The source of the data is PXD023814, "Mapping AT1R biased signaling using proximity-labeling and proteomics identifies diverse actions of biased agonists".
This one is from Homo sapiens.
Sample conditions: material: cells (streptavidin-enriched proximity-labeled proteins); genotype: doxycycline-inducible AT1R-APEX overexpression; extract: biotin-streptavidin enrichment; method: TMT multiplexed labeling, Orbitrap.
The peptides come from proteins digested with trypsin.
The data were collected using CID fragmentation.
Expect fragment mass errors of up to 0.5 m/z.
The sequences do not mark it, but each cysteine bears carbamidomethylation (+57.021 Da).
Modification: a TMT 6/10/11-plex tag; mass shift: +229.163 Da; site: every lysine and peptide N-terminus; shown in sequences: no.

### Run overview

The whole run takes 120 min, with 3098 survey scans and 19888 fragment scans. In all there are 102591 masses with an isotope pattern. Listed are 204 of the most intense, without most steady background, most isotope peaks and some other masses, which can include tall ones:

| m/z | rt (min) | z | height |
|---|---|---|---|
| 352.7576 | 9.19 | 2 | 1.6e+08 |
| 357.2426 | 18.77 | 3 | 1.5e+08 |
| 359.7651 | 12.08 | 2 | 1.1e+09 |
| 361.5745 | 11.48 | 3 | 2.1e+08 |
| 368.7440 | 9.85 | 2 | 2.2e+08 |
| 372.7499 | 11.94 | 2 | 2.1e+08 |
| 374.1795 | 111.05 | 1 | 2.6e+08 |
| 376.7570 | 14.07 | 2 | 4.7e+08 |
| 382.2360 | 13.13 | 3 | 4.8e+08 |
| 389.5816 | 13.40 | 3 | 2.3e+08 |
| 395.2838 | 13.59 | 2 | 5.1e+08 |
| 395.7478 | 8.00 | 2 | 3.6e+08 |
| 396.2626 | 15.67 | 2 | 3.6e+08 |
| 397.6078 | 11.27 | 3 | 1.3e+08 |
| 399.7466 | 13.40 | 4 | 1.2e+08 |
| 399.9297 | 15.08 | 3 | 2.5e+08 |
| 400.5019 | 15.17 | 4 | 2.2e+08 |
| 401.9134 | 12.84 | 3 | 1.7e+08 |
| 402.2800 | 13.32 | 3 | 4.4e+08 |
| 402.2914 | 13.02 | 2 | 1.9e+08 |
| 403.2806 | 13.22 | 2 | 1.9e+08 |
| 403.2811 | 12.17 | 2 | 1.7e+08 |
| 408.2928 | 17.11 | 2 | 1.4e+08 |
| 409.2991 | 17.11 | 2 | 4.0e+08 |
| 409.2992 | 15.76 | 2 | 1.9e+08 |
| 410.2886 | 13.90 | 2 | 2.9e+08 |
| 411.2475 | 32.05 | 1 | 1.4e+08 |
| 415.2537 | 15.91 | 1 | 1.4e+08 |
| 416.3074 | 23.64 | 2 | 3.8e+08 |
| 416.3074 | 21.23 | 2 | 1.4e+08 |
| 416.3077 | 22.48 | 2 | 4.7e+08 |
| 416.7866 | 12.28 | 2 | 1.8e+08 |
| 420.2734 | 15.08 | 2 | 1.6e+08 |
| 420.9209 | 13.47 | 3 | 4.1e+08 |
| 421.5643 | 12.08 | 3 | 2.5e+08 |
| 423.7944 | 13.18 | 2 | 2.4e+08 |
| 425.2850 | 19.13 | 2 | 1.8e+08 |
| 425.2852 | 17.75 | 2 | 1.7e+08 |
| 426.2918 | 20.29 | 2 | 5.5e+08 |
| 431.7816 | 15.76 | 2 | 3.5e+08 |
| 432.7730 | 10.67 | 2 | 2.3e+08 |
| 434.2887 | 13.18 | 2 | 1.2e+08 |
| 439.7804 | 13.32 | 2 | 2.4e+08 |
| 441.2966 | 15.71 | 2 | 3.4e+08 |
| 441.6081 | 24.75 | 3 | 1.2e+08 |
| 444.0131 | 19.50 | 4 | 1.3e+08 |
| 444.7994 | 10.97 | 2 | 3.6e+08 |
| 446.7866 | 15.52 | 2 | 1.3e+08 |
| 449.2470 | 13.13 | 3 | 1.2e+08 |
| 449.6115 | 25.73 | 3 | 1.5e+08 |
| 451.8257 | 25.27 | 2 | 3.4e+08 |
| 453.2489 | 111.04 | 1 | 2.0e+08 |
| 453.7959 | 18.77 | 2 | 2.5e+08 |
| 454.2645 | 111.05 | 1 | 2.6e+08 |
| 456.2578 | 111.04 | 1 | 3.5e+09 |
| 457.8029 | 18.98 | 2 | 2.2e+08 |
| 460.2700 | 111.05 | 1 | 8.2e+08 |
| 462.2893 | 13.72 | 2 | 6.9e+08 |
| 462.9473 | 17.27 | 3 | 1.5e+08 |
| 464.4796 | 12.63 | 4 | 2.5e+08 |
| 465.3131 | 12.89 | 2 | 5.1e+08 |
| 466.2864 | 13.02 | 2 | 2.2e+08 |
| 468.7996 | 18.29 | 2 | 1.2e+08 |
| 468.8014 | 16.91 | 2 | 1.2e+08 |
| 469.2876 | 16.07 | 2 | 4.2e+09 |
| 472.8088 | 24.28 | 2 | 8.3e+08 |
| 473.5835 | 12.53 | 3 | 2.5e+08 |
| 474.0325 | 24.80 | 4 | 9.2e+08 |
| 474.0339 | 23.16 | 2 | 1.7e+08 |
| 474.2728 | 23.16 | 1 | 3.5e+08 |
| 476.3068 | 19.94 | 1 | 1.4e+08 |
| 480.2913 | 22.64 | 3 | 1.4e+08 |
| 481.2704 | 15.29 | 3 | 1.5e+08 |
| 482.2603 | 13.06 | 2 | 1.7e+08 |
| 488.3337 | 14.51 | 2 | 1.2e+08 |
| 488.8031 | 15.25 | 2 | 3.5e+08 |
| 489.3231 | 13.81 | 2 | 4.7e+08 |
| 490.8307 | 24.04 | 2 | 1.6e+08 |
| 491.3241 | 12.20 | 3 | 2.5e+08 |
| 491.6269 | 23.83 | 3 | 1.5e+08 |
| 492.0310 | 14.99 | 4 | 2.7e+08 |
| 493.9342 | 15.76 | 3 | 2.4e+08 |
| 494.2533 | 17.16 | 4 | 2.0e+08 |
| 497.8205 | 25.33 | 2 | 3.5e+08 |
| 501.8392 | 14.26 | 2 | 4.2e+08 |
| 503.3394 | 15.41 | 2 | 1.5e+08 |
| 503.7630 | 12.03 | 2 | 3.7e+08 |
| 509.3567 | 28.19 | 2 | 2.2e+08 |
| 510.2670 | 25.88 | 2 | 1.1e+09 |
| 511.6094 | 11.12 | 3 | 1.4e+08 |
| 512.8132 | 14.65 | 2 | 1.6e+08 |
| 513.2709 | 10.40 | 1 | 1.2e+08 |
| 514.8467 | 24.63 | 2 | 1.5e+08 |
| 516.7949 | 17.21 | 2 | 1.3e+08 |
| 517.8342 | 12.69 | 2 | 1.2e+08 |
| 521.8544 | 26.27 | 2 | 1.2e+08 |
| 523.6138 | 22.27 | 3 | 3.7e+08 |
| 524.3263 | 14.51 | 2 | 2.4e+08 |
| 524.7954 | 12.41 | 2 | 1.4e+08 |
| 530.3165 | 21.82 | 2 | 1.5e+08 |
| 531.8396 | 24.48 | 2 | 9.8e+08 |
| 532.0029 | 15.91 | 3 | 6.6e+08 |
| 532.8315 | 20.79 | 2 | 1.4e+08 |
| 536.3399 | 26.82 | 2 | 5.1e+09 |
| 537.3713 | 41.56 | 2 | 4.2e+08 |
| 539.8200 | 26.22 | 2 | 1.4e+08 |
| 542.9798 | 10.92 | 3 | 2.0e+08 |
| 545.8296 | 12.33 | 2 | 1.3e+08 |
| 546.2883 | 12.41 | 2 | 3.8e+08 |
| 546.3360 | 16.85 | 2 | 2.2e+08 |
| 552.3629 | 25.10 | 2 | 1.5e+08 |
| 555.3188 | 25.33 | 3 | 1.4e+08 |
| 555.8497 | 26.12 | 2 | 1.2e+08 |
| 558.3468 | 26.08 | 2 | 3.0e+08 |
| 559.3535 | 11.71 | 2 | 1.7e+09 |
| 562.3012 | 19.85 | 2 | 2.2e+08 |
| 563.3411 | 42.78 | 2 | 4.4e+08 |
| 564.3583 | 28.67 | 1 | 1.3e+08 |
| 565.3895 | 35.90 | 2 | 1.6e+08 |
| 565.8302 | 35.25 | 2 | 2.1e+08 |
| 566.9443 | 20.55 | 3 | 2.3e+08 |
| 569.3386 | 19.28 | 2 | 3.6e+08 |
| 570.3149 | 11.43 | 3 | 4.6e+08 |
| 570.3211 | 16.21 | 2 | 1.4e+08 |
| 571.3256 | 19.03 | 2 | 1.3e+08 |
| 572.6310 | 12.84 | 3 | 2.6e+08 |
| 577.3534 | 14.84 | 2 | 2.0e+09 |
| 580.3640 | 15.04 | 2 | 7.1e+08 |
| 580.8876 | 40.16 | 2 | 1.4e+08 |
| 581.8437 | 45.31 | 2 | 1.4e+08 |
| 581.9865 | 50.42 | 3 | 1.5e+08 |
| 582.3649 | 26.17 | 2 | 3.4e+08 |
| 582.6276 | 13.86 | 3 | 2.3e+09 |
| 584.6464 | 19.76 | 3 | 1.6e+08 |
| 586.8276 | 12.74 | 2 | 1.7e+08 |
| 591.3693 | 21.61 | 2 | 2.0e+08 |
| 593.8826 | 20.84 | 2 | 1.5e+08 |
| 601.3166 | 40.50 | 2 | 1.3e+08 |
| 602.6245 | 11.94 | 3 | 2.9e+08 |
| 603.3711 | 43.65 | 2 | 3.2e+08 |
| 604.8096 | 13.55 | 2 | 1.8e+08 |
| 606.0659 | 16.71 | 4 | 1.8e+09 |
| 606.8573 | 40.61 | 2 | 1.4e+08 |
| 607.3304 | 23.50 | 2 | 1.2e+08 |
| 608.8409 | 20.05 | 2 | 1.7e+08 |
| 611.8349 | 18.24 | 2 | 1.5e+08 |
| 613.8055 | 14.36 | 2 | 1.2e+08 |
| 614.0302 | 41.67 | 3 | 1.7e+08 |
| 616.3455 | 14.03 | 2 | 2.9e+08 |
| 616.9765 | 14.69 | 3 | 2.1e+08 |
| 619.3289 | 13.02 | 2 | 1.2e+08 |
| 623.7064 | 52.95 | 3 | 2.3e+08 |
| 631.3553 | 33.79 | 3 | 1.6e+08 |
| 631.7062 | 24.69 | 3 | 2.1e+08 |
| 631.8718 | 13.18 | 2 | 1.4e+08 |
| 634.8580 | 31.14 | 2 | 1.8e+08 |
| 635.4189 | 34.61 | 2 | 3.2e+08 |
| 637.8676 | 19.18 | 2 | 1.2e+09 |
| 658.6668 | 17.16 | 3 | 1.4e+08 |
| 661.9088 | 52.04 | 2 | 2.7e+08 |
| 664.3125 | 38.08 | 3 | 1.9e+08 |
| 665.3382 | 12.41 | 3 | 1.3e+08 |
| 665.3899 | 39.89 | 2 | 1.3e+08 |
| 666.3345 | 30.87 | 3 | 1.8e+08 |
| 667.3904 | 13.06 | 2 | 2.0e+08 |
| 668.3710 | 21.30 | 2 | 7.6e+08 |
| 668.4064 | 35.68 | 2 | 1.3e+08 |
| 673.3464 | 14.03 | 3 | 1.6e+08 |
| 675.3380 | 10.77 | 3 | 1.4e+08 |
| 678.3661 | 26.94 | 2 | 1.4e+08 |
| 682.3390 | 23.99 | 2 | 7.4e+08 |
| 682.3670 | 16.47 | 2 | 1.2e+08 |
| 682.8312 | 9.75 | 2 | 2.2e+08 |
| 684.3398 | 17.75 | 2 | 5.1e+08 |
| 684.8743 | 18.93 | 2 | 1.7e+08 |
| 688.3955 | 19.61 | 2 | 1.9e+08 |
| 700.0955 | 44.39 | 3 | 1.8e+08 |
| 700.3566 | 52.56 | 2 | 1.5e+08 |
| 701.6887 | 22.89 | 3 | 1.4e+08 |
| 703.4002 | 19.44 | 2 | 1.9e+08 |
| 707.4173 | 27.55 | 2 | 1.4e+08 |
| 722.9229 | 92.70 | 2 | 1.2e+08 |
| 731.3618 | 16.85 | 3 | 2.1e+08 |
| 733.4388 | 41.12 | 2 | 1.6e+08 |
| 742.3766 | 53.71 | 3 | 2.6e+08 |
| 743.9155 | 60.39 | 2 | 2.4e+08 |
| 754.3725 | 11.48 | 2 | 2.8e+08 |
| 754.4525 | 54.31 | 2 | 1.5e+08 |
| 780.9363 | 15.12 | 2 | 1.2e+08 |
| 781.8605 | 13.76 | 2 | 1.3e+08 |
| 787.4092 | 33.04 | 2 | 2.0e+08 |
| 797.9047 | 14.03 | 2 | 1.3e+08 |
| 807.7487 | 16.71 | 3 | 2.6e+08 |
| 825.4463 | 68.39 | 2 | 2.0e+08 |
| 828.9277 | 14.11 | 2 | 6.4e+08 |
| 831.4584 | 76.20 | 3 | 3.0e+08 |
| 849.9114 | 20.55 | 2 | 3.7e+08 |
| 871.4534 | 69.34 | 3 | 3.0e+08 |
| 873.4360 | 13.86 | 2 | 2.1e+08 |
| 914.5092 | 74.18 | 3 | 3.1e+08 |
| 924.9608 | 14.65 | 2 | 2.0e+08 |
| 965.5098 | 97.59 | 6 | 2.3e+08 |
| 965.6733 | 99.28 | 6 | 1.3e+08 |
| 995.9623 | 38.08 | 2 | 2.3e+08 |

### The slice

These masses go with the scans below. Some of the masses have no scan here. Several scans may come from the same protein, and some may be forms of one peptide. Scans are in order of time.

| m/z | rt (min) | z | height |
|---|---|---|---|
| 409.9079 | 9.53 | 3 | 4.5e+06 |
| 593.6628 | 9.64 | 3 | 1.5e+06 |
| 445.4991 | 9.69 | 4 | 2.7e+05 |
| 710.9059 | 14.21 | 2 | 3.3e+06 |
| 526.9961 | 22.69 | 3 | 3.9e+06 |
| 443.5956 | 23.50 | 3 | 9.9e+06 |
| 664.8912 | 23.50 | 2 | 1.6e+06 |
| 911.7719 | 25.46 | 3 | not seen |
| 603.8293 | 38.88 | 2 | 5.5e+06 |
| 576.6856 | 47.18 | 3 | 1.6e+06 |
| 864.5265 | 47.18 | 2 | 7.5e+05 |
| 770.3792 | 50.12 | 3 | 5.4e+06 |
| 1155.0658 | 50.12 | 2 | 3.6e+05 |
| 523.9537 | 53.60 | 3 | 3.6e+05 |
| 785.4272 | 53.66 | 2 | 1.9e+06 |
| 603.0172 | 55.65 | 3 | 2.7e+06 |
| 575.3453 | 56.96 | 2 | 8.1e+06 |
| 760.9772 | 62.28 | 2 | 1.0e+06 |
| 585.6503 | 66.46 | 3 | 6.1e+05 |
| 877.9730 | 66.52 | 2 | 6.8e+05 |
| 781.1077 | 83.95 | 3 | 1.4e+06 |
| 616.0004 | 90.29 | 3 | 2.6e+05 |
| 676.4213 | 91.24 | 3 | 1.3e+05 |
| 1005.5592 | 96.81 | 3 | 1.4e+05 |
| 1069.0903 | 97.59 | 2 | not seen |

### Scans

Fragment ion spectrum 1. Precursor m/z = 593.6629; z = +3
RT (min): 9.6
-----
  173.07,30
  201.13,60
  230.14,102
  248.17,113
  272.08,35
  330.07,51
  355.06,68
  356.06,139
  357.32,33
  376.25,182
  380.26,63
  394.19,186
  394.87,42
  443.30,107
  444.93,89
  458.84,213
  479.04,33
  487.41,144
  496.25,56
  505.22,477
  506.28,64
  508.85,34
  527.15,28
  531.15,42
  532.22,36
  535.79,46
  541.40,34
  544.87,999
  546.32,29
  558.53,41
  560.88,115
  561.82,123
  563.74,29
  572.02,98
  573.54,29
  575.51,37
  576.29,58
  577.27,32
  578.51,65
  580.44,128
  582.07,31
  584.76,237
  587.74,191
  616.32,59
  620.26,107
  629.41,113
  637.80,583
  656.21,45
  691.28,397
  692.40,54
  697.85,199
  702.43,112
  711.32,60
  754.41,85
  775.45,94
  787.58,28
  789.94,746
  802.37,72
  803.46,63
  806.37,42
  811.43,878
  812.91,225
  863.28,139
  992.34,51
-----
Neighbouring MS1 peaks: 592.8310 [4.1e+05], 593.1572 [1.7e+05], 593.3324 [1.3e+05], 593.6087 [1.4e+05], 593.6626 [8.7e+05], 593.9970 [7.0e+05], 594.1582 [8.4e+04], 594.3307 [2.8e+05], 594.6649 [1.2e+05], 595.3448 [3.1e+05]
Ranking:
1. KAEEGDADEK: 0.99
Peak identities: 376.25 y1, 505.22 y2, 620.26 y3, 691.28 y4, 806.37 y5, 863.28 y6, 992.34 y7, 394.19 b3²⁺, 458.84 b4²⁺, 487.41 b5²⁺, 544.87 b6²⁺, 580.44 b7²⁺, 637.80 b8²⁺, 702.43 b9²⁺, 506.28 y2 M+1, 692.40 y4 M+1

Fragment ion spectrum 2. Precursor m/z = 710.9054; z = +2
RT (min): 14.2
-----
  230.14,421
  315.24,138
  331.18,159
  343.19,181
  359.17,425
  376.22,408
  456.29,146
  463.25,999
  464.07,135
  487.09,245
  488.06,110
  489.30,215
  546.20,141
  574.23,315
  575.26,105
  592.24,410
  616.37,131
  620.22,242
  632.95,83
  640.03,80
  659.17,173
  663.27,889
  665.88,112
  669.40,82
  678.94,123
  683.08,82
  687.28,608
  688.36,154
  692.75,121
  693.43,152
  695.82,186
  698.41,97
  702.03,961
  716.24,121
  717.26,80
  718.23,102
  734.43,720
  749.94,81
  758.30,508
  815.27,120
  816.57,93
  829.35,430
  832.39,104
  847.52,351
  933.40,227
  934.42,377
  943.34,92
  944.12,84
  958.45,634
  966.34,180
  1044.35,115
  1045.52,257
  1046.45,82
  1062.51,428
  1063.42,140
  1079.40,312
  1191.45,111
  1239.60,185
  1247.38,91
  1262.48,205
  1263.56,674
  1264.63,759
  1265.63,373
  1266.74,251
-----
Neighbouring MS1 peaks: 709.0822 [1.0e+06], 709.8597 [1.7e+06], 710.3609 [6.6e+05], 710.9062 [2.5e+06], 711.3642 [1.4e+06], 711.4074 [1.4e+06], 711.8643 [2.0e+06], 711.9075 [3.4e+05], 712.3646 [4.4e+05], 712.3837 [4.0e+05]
Ranking:
1. EQSLAAESK: 0.99
Peak identities: 376.22 y1, 463.25 y2, 592.24 y3, 663.27 y4, 734.43 y5, 847.52 y6, 934.42 y7, 1062.51 y8, 359.17 b1, 487.09 b2, 574.23 b3, 687.28 b4, 758.30 b5, 829.35 b6, 958.45 b7, 669.40 b4-H2O, 331.18 a1, 546.20 a3, 1045.52 b8 or y8-NH3, 702.03 prec-H2O²⁺, 464.07 y2 M+1, 688.36 b4 M+1, 1063.42 y8 M+1

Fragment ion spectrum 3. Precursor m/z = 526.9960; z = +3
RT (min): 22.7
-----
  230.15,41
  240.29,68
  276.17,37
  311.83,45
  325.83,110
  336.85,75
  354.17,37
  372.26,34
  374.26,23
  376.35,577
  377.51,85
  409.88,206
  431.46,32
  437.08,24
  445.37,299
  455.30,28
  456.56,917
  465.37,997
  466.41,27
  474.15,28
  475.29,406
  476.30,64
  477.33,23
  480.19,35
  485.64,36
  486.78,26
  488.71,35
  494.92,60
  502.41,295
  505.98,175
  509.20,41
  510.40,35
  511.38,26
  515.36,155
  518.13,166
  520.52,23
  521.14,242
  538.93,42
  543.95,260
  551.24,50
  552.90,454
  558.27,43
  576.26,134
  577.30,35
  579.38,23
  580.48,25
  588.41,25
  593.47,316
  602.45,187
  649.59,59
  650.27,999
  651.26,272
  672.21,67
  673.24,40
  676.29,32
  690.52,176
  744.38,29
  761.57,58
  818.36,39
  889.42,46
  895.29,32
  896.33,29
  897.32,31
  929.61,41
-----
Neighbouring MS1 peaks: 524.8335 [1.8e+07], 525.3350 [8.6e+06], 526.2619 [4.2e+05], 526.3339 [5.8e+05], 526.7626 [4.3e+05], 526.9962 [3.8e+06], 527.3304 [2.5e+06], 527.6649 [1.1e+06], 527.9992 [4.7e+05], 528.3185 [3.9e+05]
Ranking:
1. LHAVPAANTVK: 0.99
Peak identities: 376.35 y1, 475.29 y2, 576.26 y3, 690.52 y4, 761.57 y5, 929.61 y7, 465.37 y7²⁺, 480.19 b2, 551.24 b3, 650.27 b4, 325.83 b4²⁺, 374.26 b5²⁺, 818.36 b6, 409.88 b6²⁺, 889.42 b7, 445.37 b7²⁺, 502.41 b8²⁺, 552.90 b9²⁺, 602.45 b10²⁺, 505.98 y8-H2O²⁺, 543.95 b9-H2O²⁺, 593.47 b10-H2O²⁺, 521.14 prec-H2O³⁺, 377.51 y1 M+1, 476.30 y2 M+1, 577.30 y3 M+1, 651.26 b4 M+1

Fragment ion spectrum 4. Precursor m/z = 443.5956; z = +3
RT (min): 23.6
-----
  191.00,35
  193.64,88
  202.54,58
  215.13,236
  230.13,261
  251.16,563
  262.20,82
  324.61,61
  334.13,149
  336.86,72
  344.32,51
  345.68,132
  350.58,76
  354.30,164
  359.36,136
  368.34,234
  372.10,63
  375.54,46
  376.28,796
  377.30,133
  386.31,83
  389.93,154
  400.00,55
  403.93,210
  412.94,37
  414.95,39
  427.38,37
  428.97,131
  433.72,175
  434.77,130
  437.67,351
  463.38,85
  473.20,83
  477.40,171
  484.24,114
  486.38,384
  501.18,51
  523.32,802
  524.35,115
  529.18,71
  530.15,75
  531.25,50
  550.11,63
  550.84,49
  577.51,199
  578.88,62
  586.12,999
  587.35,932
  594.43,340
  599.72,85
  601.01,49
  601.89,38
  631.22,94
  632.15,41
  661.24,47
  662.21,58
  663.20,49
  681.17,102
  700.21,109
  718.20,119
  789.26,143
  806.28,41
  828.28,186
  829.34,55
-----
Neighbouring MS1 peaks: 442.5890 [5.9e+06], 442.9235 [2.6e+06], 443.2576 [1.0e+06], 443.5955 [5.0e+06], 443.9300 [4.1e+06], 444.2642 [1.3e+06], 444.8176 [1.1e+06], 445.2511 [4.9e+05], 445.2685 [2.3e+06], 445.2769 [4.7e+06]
Ranking:
1. RDFSAFK: 0.99
Peak identities: 376.28 y1, 523.32 y2, 262.20 y2²⁺, 594.43 y3, 828.28 y5, 414.95 y5²⁺, 386.31 b1, 193.64 b1²⁺, 501.18 b2, 251.16 b2²⁺, 368.34 b4²⁺, 403.93 b5²⁺, 477.40 b6²⁺, 484.24 b2-NH3, 473.20 a2, 359.36 b4-H2O²⁺ or y1-NH3, 437.67 prec-H2O³⁺, 377.30 y1 M+1, 524.35 y2 M+1, 829.34 y5 M+1

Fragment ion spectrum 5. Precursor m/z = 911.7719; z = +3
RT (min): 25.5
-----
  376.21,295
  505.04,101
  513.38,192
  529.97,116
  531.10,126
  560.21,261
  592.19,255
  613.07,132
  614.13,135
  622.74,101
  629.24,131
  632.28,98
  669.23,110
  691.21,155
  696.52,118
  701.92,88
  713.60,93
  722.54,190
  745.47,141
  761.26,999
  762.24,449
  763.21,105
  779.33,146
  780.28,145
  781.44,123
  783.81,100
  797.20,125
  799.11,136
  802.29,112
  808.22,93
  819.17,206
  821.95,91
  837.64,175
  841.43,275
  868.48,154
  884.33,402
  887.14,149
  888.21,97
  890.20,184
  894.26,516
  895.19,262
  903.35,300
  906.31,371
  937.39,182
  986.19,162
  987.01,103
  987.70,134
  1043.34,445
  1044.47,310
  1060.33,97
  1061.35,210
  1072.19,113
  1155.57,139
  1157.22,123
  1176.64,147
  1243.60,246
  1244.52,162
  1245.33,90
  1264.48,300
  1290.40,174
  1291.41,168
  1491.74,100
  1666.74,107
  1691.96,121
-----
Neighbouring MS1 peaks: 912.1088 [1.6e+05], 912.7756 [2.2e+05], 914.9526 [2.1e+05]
Ranking:
1. LSTTEPSDDDTVSLHSQVSESNR: 0.99
Peak identities: 376.21 y3, 505.04 y4, 592.19 y5, 691.21 y6, 819.17 y7, 906.31 y8, 1043.34 y9, 1243.60 y11, 622.74 y11²⁺, 722.54 y13²⁺, 837.64 y15²⁺, 531.10 b3, 632.28 b4, 761.26 b5, 1060.33 b8, 1290.40 b10, 696.52 b11²⁺, 802.29 y7-NH3, 762.24 b5 M+1, 1044.47 y9 M+1, 1244.52 y11 M+1, 1291.41 b10 M+1

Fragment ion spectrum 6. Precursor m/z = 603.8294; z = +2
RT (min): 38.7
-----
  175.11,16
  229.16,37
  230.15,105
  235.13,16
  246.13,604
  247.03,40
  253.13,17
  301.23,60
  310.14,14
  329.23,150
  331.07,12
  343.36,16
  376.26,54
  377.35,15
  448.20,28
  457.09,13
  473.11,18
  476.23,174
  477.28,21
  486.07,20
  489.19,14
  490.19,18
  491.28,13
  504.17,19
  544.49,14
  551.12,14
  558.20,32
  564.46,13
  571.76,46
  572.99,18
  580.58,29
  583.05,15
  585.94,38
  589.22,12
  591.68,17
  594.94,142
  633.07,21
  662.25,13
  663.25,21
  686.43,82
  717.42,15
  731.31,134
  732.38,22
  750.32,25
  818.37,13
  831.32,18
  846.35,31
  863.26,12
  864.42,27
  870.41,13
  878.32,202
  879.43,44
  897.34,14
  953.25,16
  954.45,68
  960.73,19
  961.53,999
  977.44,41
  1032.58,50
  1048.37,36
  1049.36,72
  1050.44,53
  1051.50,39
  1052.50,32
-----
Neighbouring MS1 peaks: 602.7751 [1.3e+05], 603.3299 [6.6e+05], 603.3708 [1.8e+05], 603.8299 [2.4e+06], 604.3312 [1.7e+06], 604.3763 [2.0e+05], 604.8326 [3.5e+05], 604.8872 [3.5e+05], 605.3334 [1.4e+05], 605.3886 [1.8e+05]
Ranking:
1. VFPLCDAR: 0.99
Peak identities: 246.13 y2, 731.31 y6, 878.32 y7, 329.23 b1, 476.23 b2, 686.43 b4, 846.35 b5, 961.53 b6, 1032.58 b7, 229.16 y2-NH3, 301.23 a1, 448.20 a2, 594.94 prec-H2O²⁺, 477.28 b2 M+1, 732.38 y6 M+1, 879.43 y7 M+1

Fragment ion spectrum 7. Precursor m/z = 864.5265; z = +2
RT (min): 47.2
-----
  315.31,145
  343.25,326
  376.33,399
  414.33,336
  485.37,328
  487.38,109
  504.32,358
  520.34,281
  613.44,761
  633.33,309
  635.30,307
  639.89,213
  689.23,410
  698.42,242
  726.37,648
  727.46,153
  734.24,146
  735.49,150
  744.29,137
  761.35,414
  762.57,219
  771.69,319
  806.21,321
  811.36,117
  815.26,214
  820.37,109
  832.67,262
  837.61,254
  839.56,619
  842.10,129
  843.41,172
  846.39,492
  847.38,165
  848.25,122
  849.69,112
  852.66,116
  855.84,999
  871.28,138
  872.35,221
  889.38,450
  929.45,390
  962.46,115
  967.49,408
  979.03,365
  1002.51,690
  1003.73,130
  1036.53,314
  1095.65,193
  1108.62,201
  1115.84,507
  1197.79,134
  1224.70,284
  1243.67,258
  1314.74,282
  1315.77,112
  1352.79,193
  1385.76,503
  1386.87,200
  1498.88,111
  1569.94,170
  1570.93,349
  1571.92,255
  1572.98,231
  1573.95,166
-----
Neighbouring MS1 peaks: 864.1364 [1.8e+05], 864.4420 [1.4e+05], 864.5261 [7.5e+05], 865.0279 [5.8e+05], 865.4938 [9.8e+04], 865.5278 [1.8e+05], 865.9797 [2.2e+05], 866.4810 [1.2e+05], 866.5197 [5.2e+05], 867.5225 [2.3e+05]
Ranking:
1. IAAQLLQQEQK: 0.99
Peak identities: 376.33 y1, 504.32 y2, 633.33 y3, 761.35 y4, 889.38 y5, 1002.51 y6, 1115.84 y7, 1243.67 y8, 1314.74 y9, 1385.76 y10, 343.25 b1, 414.33 b2, 485.37 b3, 613.44 b4, 726.37 b5, 839.56 b6, 967.49 b7, 1095.65 b8, 1224.70 b9, 1352.79 b10, 487.38 y2-NH3, 744.29 y4-NH3, 315.31 a1, 698.42 a5, 855.84 prec-H2O²⁺, 727.46 b5 M+1, 1315.77 y9 M+1, 1386.87 y10 M+1

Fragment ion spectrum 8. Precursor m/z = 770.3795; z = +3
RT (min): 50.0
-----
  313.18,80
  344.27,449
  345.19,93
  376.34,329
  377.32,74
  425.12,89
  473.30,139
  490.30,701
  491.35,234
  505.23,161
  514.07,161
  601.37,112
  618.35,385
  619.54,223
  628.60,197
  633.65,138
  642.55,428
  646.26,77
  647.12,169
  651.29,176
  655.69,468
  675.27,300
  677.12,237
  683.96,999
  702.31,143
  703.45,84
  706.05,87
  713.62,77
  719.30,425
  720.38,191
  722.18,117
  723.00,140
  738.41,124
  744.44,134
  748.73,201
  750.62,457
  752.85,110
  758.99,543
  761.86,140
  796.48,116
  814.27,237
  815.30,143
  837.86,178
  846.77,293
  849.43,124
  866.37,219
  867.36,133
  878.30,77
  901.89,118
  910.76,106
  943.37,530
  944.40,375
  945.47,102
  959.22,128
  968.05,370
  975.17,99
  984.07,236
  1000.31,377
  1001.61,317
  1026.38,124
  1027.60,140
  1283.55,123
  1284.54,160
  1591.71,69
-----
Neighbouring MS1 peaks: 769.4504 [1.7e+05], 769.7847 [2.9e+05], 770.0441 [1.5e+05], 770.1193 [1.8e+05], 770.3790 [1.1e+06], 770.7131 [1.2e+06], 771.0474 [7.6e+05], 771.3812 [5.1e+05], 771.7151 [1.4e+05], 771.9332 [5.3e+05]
Ranking:
1. NPGGQMEGPWCFTQNK: 0.99
Peak identities: 376.34 y1, 490.30 y2, 618.35 y3, 719.30 y4, 866.37 y5, 1026.38 y6, 655.69 y8²⁺, 683.96 y9²⁺, 748.73 y10²⁺, 878.30 y12²⁺, 344.27 b1, 814.27 b6, 943.37 b7, 1000.31 b8, 1283.55 b10, 642.55 b10²⁺, 722.18 b11²⁺, 846.77 b13²⁺, 910.76 b14²⁺, 473.30 y2-NH3, 601.37 y3-NH3, 702.31 y4-NH3, 849.43 y5-NH3, 646.26 y8-H2O²⁺, 377.32 y1 M+1, 491.35 y2 M+1, 703.45 y4-NH3 M+1, 720.38 y4 M+1, 815.30 b6 M+1, 867.36 y5 M+1, 944.40 b7 M+1

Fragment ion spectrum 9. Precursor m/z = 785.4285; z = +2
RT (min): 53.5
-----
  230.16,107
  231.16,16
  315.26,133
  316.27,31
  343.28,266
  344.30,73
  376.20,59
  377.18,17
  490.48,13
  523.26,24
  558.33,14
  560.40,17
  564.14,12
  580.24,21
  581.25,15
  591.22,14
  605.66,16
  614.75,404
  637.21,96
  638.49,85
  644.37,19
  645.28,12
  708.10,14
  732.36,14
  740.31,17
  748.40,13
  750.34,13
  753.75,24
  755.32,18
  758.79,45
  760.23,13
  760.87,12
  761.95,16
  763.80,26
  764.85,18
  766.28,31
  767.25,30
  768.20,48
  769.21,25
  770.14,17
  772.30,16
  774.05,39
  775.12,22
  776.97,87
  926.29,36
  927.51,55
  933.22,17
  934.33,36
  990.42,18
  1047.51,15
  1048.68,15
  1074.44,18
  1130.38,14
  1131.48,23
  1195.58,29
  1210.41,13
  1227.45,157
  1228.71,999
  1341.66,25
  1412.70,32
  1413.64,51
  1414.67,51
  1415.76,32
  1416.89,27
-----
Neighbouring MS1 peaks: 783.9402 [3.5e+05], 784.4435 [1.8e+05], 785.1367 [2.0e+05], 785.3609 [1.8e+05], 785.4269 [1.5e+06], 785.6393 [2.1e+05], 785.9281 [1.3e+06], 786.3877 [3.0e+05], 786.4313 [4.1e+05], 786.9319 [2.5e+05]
Ranking:
1. IPGFCEGGFK: 0.99
Peak identities: 376.20 y1, 523.26 y2, 580.24 y3, 637.21 y4, 766.28 y5, 926.29 y6, 1227.45 y9, 614.75 y9²⁺, 343.28 b1, 315.26 a1, 377.18 y1 M+1

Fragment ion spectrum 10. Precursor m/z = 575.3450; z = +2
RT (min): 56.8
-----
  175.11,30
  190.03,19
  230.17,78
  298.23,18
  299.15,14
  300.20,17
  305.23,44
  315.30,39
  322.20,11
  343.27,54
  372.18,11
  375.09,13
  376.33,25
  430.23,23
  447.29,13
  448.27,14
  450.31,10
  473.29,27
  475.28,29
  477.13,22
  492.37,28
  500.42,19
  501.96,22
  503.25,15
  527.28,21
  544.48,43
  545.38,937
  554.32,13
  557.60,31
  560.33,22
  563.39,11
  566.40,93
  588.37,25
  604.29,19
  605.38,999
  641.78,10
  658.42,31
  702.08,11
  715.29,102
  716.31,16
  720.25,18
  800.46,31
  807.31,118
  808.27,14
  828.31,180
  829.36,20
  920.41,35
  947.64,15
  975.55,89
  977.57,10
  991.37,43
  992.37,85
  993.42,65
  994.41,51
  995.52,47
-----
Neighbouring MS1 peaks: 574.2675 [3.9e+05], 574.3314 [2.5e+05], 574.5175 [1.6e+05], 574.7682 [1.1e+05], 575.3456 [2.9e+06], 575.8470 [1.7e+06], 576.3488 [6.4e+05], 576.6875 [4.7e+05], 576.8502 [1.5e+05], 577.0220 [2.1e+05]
Ranking:
1. ISDLGLFR: 0.99
Peak identities: 175.11 y1, 322.20 y2, 492.37 y4, 605.38 y5, 807.31 y7, 343.27 b1, 430.23 b2, 545.38 b3, 658.42 b4, 715.29 b5, 828.31 b6, 975.55 b7, 305.23 y2-NH3, 475.28 y4-NH3, 588.37 y5-NH3, 527.28 b3-H2O, 315.30 a1, 800.46 a6, 566.40 prec-H2O²⁺, 716.31 b5 M+1, 808.27 y7 M+1, 829.36 b6 M+1

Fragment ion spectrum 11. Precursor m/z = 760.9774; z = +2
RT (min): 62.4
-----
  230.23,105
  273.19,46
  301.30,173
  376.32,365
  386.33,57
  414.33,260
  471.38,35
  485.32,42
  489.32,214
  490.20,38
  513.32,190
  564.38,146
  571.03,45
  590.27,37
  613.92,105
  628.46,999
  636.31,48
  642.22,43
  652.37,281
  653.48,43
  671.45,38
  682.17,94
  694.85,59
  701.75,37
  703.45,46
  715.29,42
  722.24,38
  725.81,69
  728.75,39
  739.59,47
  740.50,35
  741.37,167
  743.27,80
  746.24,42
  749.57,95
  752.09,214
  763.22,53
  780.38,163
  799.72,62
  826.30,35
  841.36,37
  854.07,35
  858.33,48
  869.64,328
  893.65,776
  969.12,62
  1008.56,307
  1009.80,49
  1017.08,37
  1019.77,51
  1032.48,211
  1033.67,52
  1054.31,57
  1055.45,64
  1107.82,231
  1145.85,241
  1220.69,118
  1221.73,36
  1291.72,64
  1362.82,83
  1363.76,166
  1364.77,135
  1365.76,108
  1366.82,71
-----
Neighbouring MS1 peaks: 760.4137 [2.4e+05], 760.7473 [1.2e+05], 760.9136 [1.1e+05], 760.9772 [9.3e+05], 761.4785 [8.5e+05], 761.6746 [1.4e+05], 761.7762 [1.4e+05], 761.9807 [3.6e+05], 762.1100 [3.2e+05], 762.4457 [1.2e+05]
Ranking:
1. ALVDLQYIK: 0.99
Peak identities: 376.32 y1, 489.32 y2, 652.37 y3, 780.38 y4, 893.65 y5, 1008.56 y6, 1107.82 y7, 1220.69 y8, 301.30 b1, 414.33 b2, 513.32 b3, 628.46 b4, 741.37 b5, 869.64 b6, 1032.48 b7, 1145.85 b8, 471.38 y2-H2O, 273.19 a1, 386.33 a2, 485.32 a3, 752.09 prec-H2O²⁺, 490.20 y2 M+1, 653.48 y3 M+1, 1033.67 b7 M+1, 1221.73 y8 M+1

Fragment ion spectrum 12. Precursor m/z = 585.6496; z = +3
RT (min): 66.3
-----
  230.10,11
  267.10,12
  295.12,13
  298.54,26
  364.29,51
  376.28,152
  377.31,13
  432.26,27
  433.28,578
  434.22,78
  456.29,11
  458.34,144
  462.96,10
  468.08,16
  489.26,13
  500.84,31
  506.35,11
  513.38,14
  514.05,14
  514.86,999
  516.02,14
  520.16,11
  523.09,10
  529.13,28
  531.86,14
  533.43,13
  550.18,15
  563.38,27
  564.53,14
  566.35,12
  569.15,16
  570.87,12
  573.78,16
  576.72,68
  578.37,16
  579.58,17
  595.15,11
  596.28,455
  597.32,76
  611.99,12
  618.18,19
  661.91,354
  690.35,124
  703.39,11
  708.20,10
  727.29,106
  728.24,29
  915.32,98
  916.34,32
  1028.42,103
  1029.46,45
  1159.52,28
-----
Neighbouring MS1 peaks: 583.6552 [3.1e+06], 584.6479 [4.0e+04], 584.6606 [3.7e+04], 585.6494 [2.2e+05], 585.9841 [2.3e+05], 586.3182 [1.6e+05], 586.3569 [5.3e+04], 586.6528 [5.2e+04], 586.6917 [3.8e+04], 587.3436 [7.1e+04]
Ranking:
1. WMAPEAIMYGK: 0.99
Peak identities: 376.28 y1, 433.28 y2, 596.28 y3, 298.54 y3²⁺, 727.29 y4, 364.29 y4²⁺, 915.32 b6, 458.34 b6²⁺, 1028.42 b7, 514.86 b7²⁺, 1159.52 b8, 661.91 b9²⁺, 690.35 b10²⁺, 529.13 b2-H2O, 377.31 y1 M+1, 434.22 y2 M+1, 597.32 y3 M+1, 728.24 y4 M+1, 916.34 b6 M+1, 1029.46 b7 M+1

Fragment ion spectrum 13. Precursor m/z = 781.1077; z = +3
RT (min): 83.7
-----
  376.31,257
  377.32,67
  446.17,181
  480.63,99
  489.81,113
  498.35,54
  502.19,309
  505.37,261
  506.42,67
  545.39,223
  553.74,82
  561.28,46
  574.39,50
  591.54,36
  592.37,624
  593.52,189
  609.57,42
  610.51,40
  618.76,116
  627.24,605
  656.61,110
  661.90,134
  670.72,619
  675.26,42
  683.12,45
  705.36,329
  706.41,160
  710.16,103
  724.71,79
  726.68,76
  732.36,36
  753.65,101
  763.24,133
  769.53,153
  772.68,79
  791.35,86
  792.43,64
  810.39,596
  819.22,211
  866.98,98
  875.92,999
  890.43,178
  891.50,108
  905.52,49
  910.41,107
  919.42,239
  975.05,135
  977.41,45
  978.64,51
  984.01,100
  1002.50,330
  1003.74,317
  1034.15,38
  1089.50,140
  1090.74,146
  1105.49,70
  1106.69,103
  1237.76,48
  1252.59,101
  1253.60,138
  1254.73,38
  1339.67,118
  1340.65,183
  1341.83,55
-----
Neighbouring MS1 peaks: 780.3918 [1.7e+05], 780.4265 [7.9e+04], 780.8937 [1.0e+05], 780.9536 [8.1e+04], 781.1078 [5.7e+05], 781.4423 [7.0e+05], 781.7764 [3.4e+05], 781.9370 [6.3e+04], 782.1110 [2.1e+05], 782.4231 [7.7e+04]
Ranking:
1. FLATEVSQFSPSLISEK: 0.99
Peak identities: 376.31 y1, 505.37 y2, 592.37 y3, 705.36 y4, 905.52 y6, 1002.50 y7, 502.19 y7²⁺, 1089.50 y8, 545.39 y8²⁺, 618.76 y9²⁺, 683.12 y10²⁺, 726.68 y11²⁺, 561.28 b3, 791.35 b5, 890.43 b6, 977.41 b7, 1105.49 b8, 553.74 b8²⁺, 1252.59 b9, 627.24 b9²⁺, 1339.67 b10, 670.72 b10²⁺, 819.22 b13²⁺, 875.92 b14²⁺, 919.42 b15²⁺, 984.01 b16²⁺, 574.39 y3-H2O, 506.42 y2 M+1, 593.52 y3 M+1, 706.41 y4 M+1, 891.50 b6 M+1

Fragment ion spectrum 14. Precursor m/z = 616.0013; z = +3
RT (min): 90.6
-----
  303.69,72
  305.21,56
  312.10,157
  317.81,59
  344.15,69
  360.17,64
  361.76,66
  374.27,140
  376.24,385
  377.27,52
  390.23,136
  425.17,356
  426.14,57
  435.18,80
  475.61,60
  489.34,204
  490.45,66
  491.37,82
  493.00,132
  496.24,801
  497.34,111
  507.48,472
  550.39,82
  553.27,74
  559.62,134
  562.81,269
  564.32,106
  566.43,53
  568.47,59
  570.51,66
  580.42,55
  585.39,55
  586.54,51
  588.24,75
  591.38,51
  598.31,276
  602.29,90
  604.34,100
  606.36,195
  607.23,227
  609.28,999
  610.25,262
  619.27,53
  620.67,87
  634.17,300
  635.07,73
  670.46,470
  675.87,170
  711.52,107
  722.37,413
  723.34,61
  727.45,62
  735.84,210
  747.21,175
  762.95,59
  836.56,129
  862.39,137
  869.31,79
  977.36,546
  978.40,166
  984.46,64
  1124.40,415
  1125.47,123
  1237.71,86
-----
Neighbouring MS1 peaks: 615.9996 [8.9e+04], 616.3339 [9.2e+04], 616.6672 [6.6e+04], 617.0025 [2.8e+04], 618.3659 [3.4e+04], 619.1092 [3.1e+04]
Ranking:
1. CPFIDDFILALHR: 0.99
Peak identities: 312.10 y2, 425.17 y3, 496.24 y4, 609.28 y5, 305.21 y5²⁺, 722.37 y6, 361.76 y6²⁺, 869.31 y7, 435.18 y7²⁺, 984.46 y8, 493.00 y8²⁺, 550.39 y9²⁺, 607.23 y10²⁺, 390.23 b1, 634.17 b3, 747.21 b4, 374.27 b4²⁺, 862.39 b5, 977.36 b6, 489.34 b6²⁺, 1124.40 b7, 562.81 b7²⁺, 619.27 b8²⁺, 675.87 b9²⁺, 711.52 b10²⁺, 836.56 b12²⁺, 591.38 y5-H2O, 426.14 y3 M+1, 497.34 y4 M+1, 610.25 y5 M+1, 635.07 b3 M+1, 723.34 y6 M+1, 978.40 b6 M+1, 1125.47 b7 M+1

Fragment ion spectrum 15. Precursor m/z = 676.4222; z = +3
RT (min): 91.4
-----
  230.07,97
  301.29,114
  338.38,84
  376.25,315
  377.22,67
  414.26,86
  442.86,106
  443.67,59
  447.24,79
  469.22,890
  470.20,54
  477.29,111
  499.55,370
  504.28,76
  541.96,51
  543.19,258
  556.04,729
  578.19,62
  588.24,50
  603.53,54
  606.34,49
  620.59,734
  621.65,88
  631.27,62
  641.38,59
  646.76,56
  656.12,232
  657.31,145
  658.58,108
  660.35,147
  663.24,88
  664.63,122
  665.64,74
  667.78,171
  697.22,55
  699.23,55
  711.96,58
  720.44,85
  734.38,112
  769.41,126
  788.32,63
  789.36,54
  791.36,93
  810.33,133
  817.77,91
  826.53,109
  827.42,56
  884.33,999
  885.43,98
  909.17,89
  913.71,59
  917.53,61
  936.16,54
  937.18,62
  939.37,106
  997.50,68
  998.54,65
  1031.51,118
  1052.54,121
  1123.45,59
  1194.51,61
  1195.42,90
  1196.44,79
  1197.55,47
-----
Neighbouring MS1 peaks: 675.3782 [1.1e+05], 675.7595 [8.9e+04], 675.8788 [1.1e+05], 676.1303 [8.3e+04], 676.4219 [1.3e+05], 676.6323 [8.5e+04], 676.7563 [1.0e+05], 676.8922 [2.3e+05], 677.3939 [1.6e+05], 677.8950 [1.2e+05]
Ranking:
1. VGVTVQALLELPTTK: 0.99
Peak identities: 376.25 y1, 477.29 y2, 578.19 y3, 338.38 y4²⁺, 788.32 y5, 917.53 y6, 884.33 b7, 442.86 b7²⁺, 997.50 b8, 499.55 b8²⁺, 556.04 b9²⁺, 620.59 b10²⁺, 826.53 b14²⁺, 301.29 a1, 377.22 y1 M+1, 885.43 b7 M+1

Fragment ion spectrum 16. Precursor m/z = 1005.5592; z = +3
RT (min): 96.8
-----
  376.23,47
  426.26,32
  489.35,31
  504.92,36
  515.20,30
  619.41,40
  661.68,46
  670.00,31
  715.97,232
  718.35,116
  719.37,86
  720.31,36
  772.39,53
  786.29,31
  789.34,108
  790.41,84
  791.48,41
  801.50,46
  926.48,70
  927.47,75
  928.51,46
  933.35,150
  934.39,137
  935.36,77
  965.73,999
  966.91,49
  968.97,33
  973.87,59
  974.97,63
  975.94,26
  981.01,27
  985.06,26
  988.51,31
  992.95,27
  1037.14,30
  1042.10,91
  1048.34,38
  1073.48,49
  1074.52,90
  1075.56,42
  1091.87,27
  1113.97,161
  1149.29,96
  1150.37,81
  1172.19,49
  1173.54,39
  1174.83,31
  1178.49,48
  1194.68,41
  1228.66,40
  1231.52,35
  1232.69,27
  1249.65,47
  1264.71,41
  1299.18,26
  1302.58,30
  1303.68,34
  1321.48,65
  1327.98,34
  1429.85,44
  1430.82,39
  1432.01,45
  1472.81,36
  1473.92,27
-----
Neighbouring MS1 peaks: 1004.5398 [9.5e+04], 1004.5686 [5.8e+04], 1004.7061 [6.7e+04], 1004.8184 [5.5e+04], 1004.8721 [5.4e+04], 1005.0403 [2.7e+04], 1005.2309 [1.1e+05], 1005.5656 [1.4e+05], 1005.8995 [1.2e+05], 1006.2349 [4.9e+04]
Ranking:
1. GVEITGFPEAQ(deam)ALGLEVFHAGTALK: 0.45
Peak identities: 376.23 y1, 489.35 y2, 718.35 y5, 789.34 y6, 926.48 y7, 1073.48 y8, 992.95 y17²⁺, 515.20 b3, 786.29 b6, 933.35 b7, 715.97 b12²⁺, 1113.97 b19²⁺, 1149.29 b20²⁺

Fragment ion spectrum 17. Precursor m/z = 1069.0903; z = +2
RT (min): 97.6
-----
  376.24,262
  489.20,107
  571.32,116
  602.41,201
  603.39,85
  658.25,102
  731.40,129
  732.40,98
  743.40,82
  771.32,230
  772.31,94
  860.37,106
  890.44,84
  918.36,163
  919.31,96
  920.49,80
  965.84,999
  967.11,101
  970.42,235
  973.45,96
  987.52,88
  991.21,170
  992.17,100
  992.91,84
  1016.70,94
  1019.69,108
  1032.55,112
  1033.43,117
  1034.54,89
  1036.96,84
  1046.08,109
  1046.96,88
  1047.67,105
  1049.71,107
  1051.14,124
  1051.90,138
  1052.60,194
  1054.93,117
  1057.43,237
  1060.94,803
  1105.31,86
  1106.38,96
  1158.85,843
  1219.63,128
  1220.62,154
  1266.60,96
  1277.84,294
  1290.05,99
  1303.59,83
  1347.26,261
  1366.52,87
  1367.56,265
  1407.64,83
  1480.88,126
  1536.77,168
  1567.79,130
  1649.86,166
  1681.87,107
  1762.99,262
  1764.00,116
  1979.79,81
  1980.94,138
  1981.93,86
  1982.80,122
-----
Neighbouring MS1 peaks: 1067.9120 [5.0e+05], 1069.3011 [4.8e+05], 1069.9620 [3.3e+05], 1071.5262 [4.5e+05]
Ranking:
1. NLNSLFNNMEELIK: 0.99
Peak identities: 376.24 y1, 489.20 y2, 602.41 y3, 731.40 y4, 860.37 y5, 1219.63 y8, 1366.52 y9, 571.32 b3, 658.25 b4, 771.32 b5, 918.36 b6, 1032.55 b7, 973.45 y6-H2O, 743.40 a5, 890.44 a6, 1060.94 prec-NH3²⁺, 603.39 y3 M+1, 772.31 b5 M+1, 919.31 b6 M+1

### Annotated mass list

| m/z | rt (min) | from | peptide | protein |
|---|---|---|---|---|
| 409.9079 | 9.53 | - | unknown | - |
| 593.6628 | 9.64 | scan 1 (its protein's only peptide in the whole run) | KAEEGDADEK | HTATSF1 (rests on one peptide) |
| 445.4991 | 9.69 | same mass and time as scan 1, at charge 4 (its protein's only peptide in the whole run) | KAEEGDADEK | HTATSF1 (rests on one peptide) |
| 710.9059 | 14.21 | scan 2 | EQSLAAESK | KIF11 |
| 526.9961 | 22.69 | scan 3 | LHAVPAANTVK | FGFR2 |
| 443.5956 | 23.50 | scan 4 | RDFSAFK | CNNM4 |
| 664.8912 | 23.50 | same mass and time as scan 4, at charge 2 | RDFSAFK | CNNM4 |
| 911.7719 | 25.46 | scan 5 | LSTTEPSDDDTVSLHSQVSESNR | LRCH2 |
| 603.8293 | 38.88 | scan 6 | VFPLCDAR | ROR2 |
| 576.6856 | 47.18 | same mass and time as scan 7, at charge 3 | IAAQLLQQEQK | LRCH2 |
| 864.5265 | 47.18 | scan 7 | IAAQLLQQEQK | LRCH2 |
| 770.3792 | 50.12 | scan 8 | NPGGQMEGPWCFTQNK | ROR2 |
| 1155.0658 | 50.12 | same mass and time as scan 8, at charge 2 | NPGGQMEGPWCFTQNK | ROR2 |
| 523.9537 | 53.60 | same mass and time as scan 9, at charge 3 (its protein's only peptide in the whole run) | IPGFCEGGFK | SERINC3 (rests on one peptide) |
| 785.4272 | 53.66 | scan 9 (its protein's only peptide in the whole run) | IPGFCEGGFK | SERINC3 (rests on one peptide) |
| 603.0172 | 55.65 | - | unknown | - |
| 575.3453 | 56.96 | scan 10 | ISDLGLFR | ROR2 |
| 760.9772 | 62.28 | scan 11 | ALVDLQYIK | CNNM4 |
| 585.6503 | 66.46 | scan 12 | WMAPEAIMYGK | ROR2 |
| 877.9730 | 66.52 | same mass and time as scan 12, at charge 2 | WMAPEAIMYGK | ROR2 |
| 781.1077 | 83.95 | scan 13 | FLATEVSQFSPSLISEK | CNNM4 |
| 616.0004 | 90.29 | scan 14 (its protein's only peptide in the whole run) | CPFIDDFILALHR | CAMKK1 (rests on one peptide) |
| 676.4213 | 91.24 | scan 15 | VGVTVQALLELPTTK | LRCH2 |
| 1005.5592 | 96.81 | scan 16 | GVEITGFPEAQ(deam)ALGLEVFHAGTALK (only a guess) | GART, if the peptide is right |
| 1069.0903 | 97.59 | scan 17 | NLNSLFNNMEELIK | KIF11 |

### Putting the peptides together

- Scans 2 and 17: 2 peptides of Kinesin-like protein KIF11 (KIF11, P52732). These scans cover residues 537-550 and 610-618 of its 1056 residues.
- Scans 4, 11 and 13: 3 peptides of Metal transporter CNNM4 (CNNM4, Q6P4Q7). These scans cover residues 530-536, 557-573 and 702-710 of its 775 residues.
- Scans 5, 7 and 15: 3 peptides of Leucine-rich repeat and calponin homology domain-containing protein 2 (LRCH2, Q5VUJ6). These scans cover residues 358-380, 476-486 and 744-758 of its 765 residues.
- Scans 6, 8, 10 and 12: 4 peptides of Tyrosine-protein kinase transmembrane receptor ROR2 (ROR2, Q01974). These scans cover residues 235-242, 367-382, 631-638 and 658-668 of its 943 residues.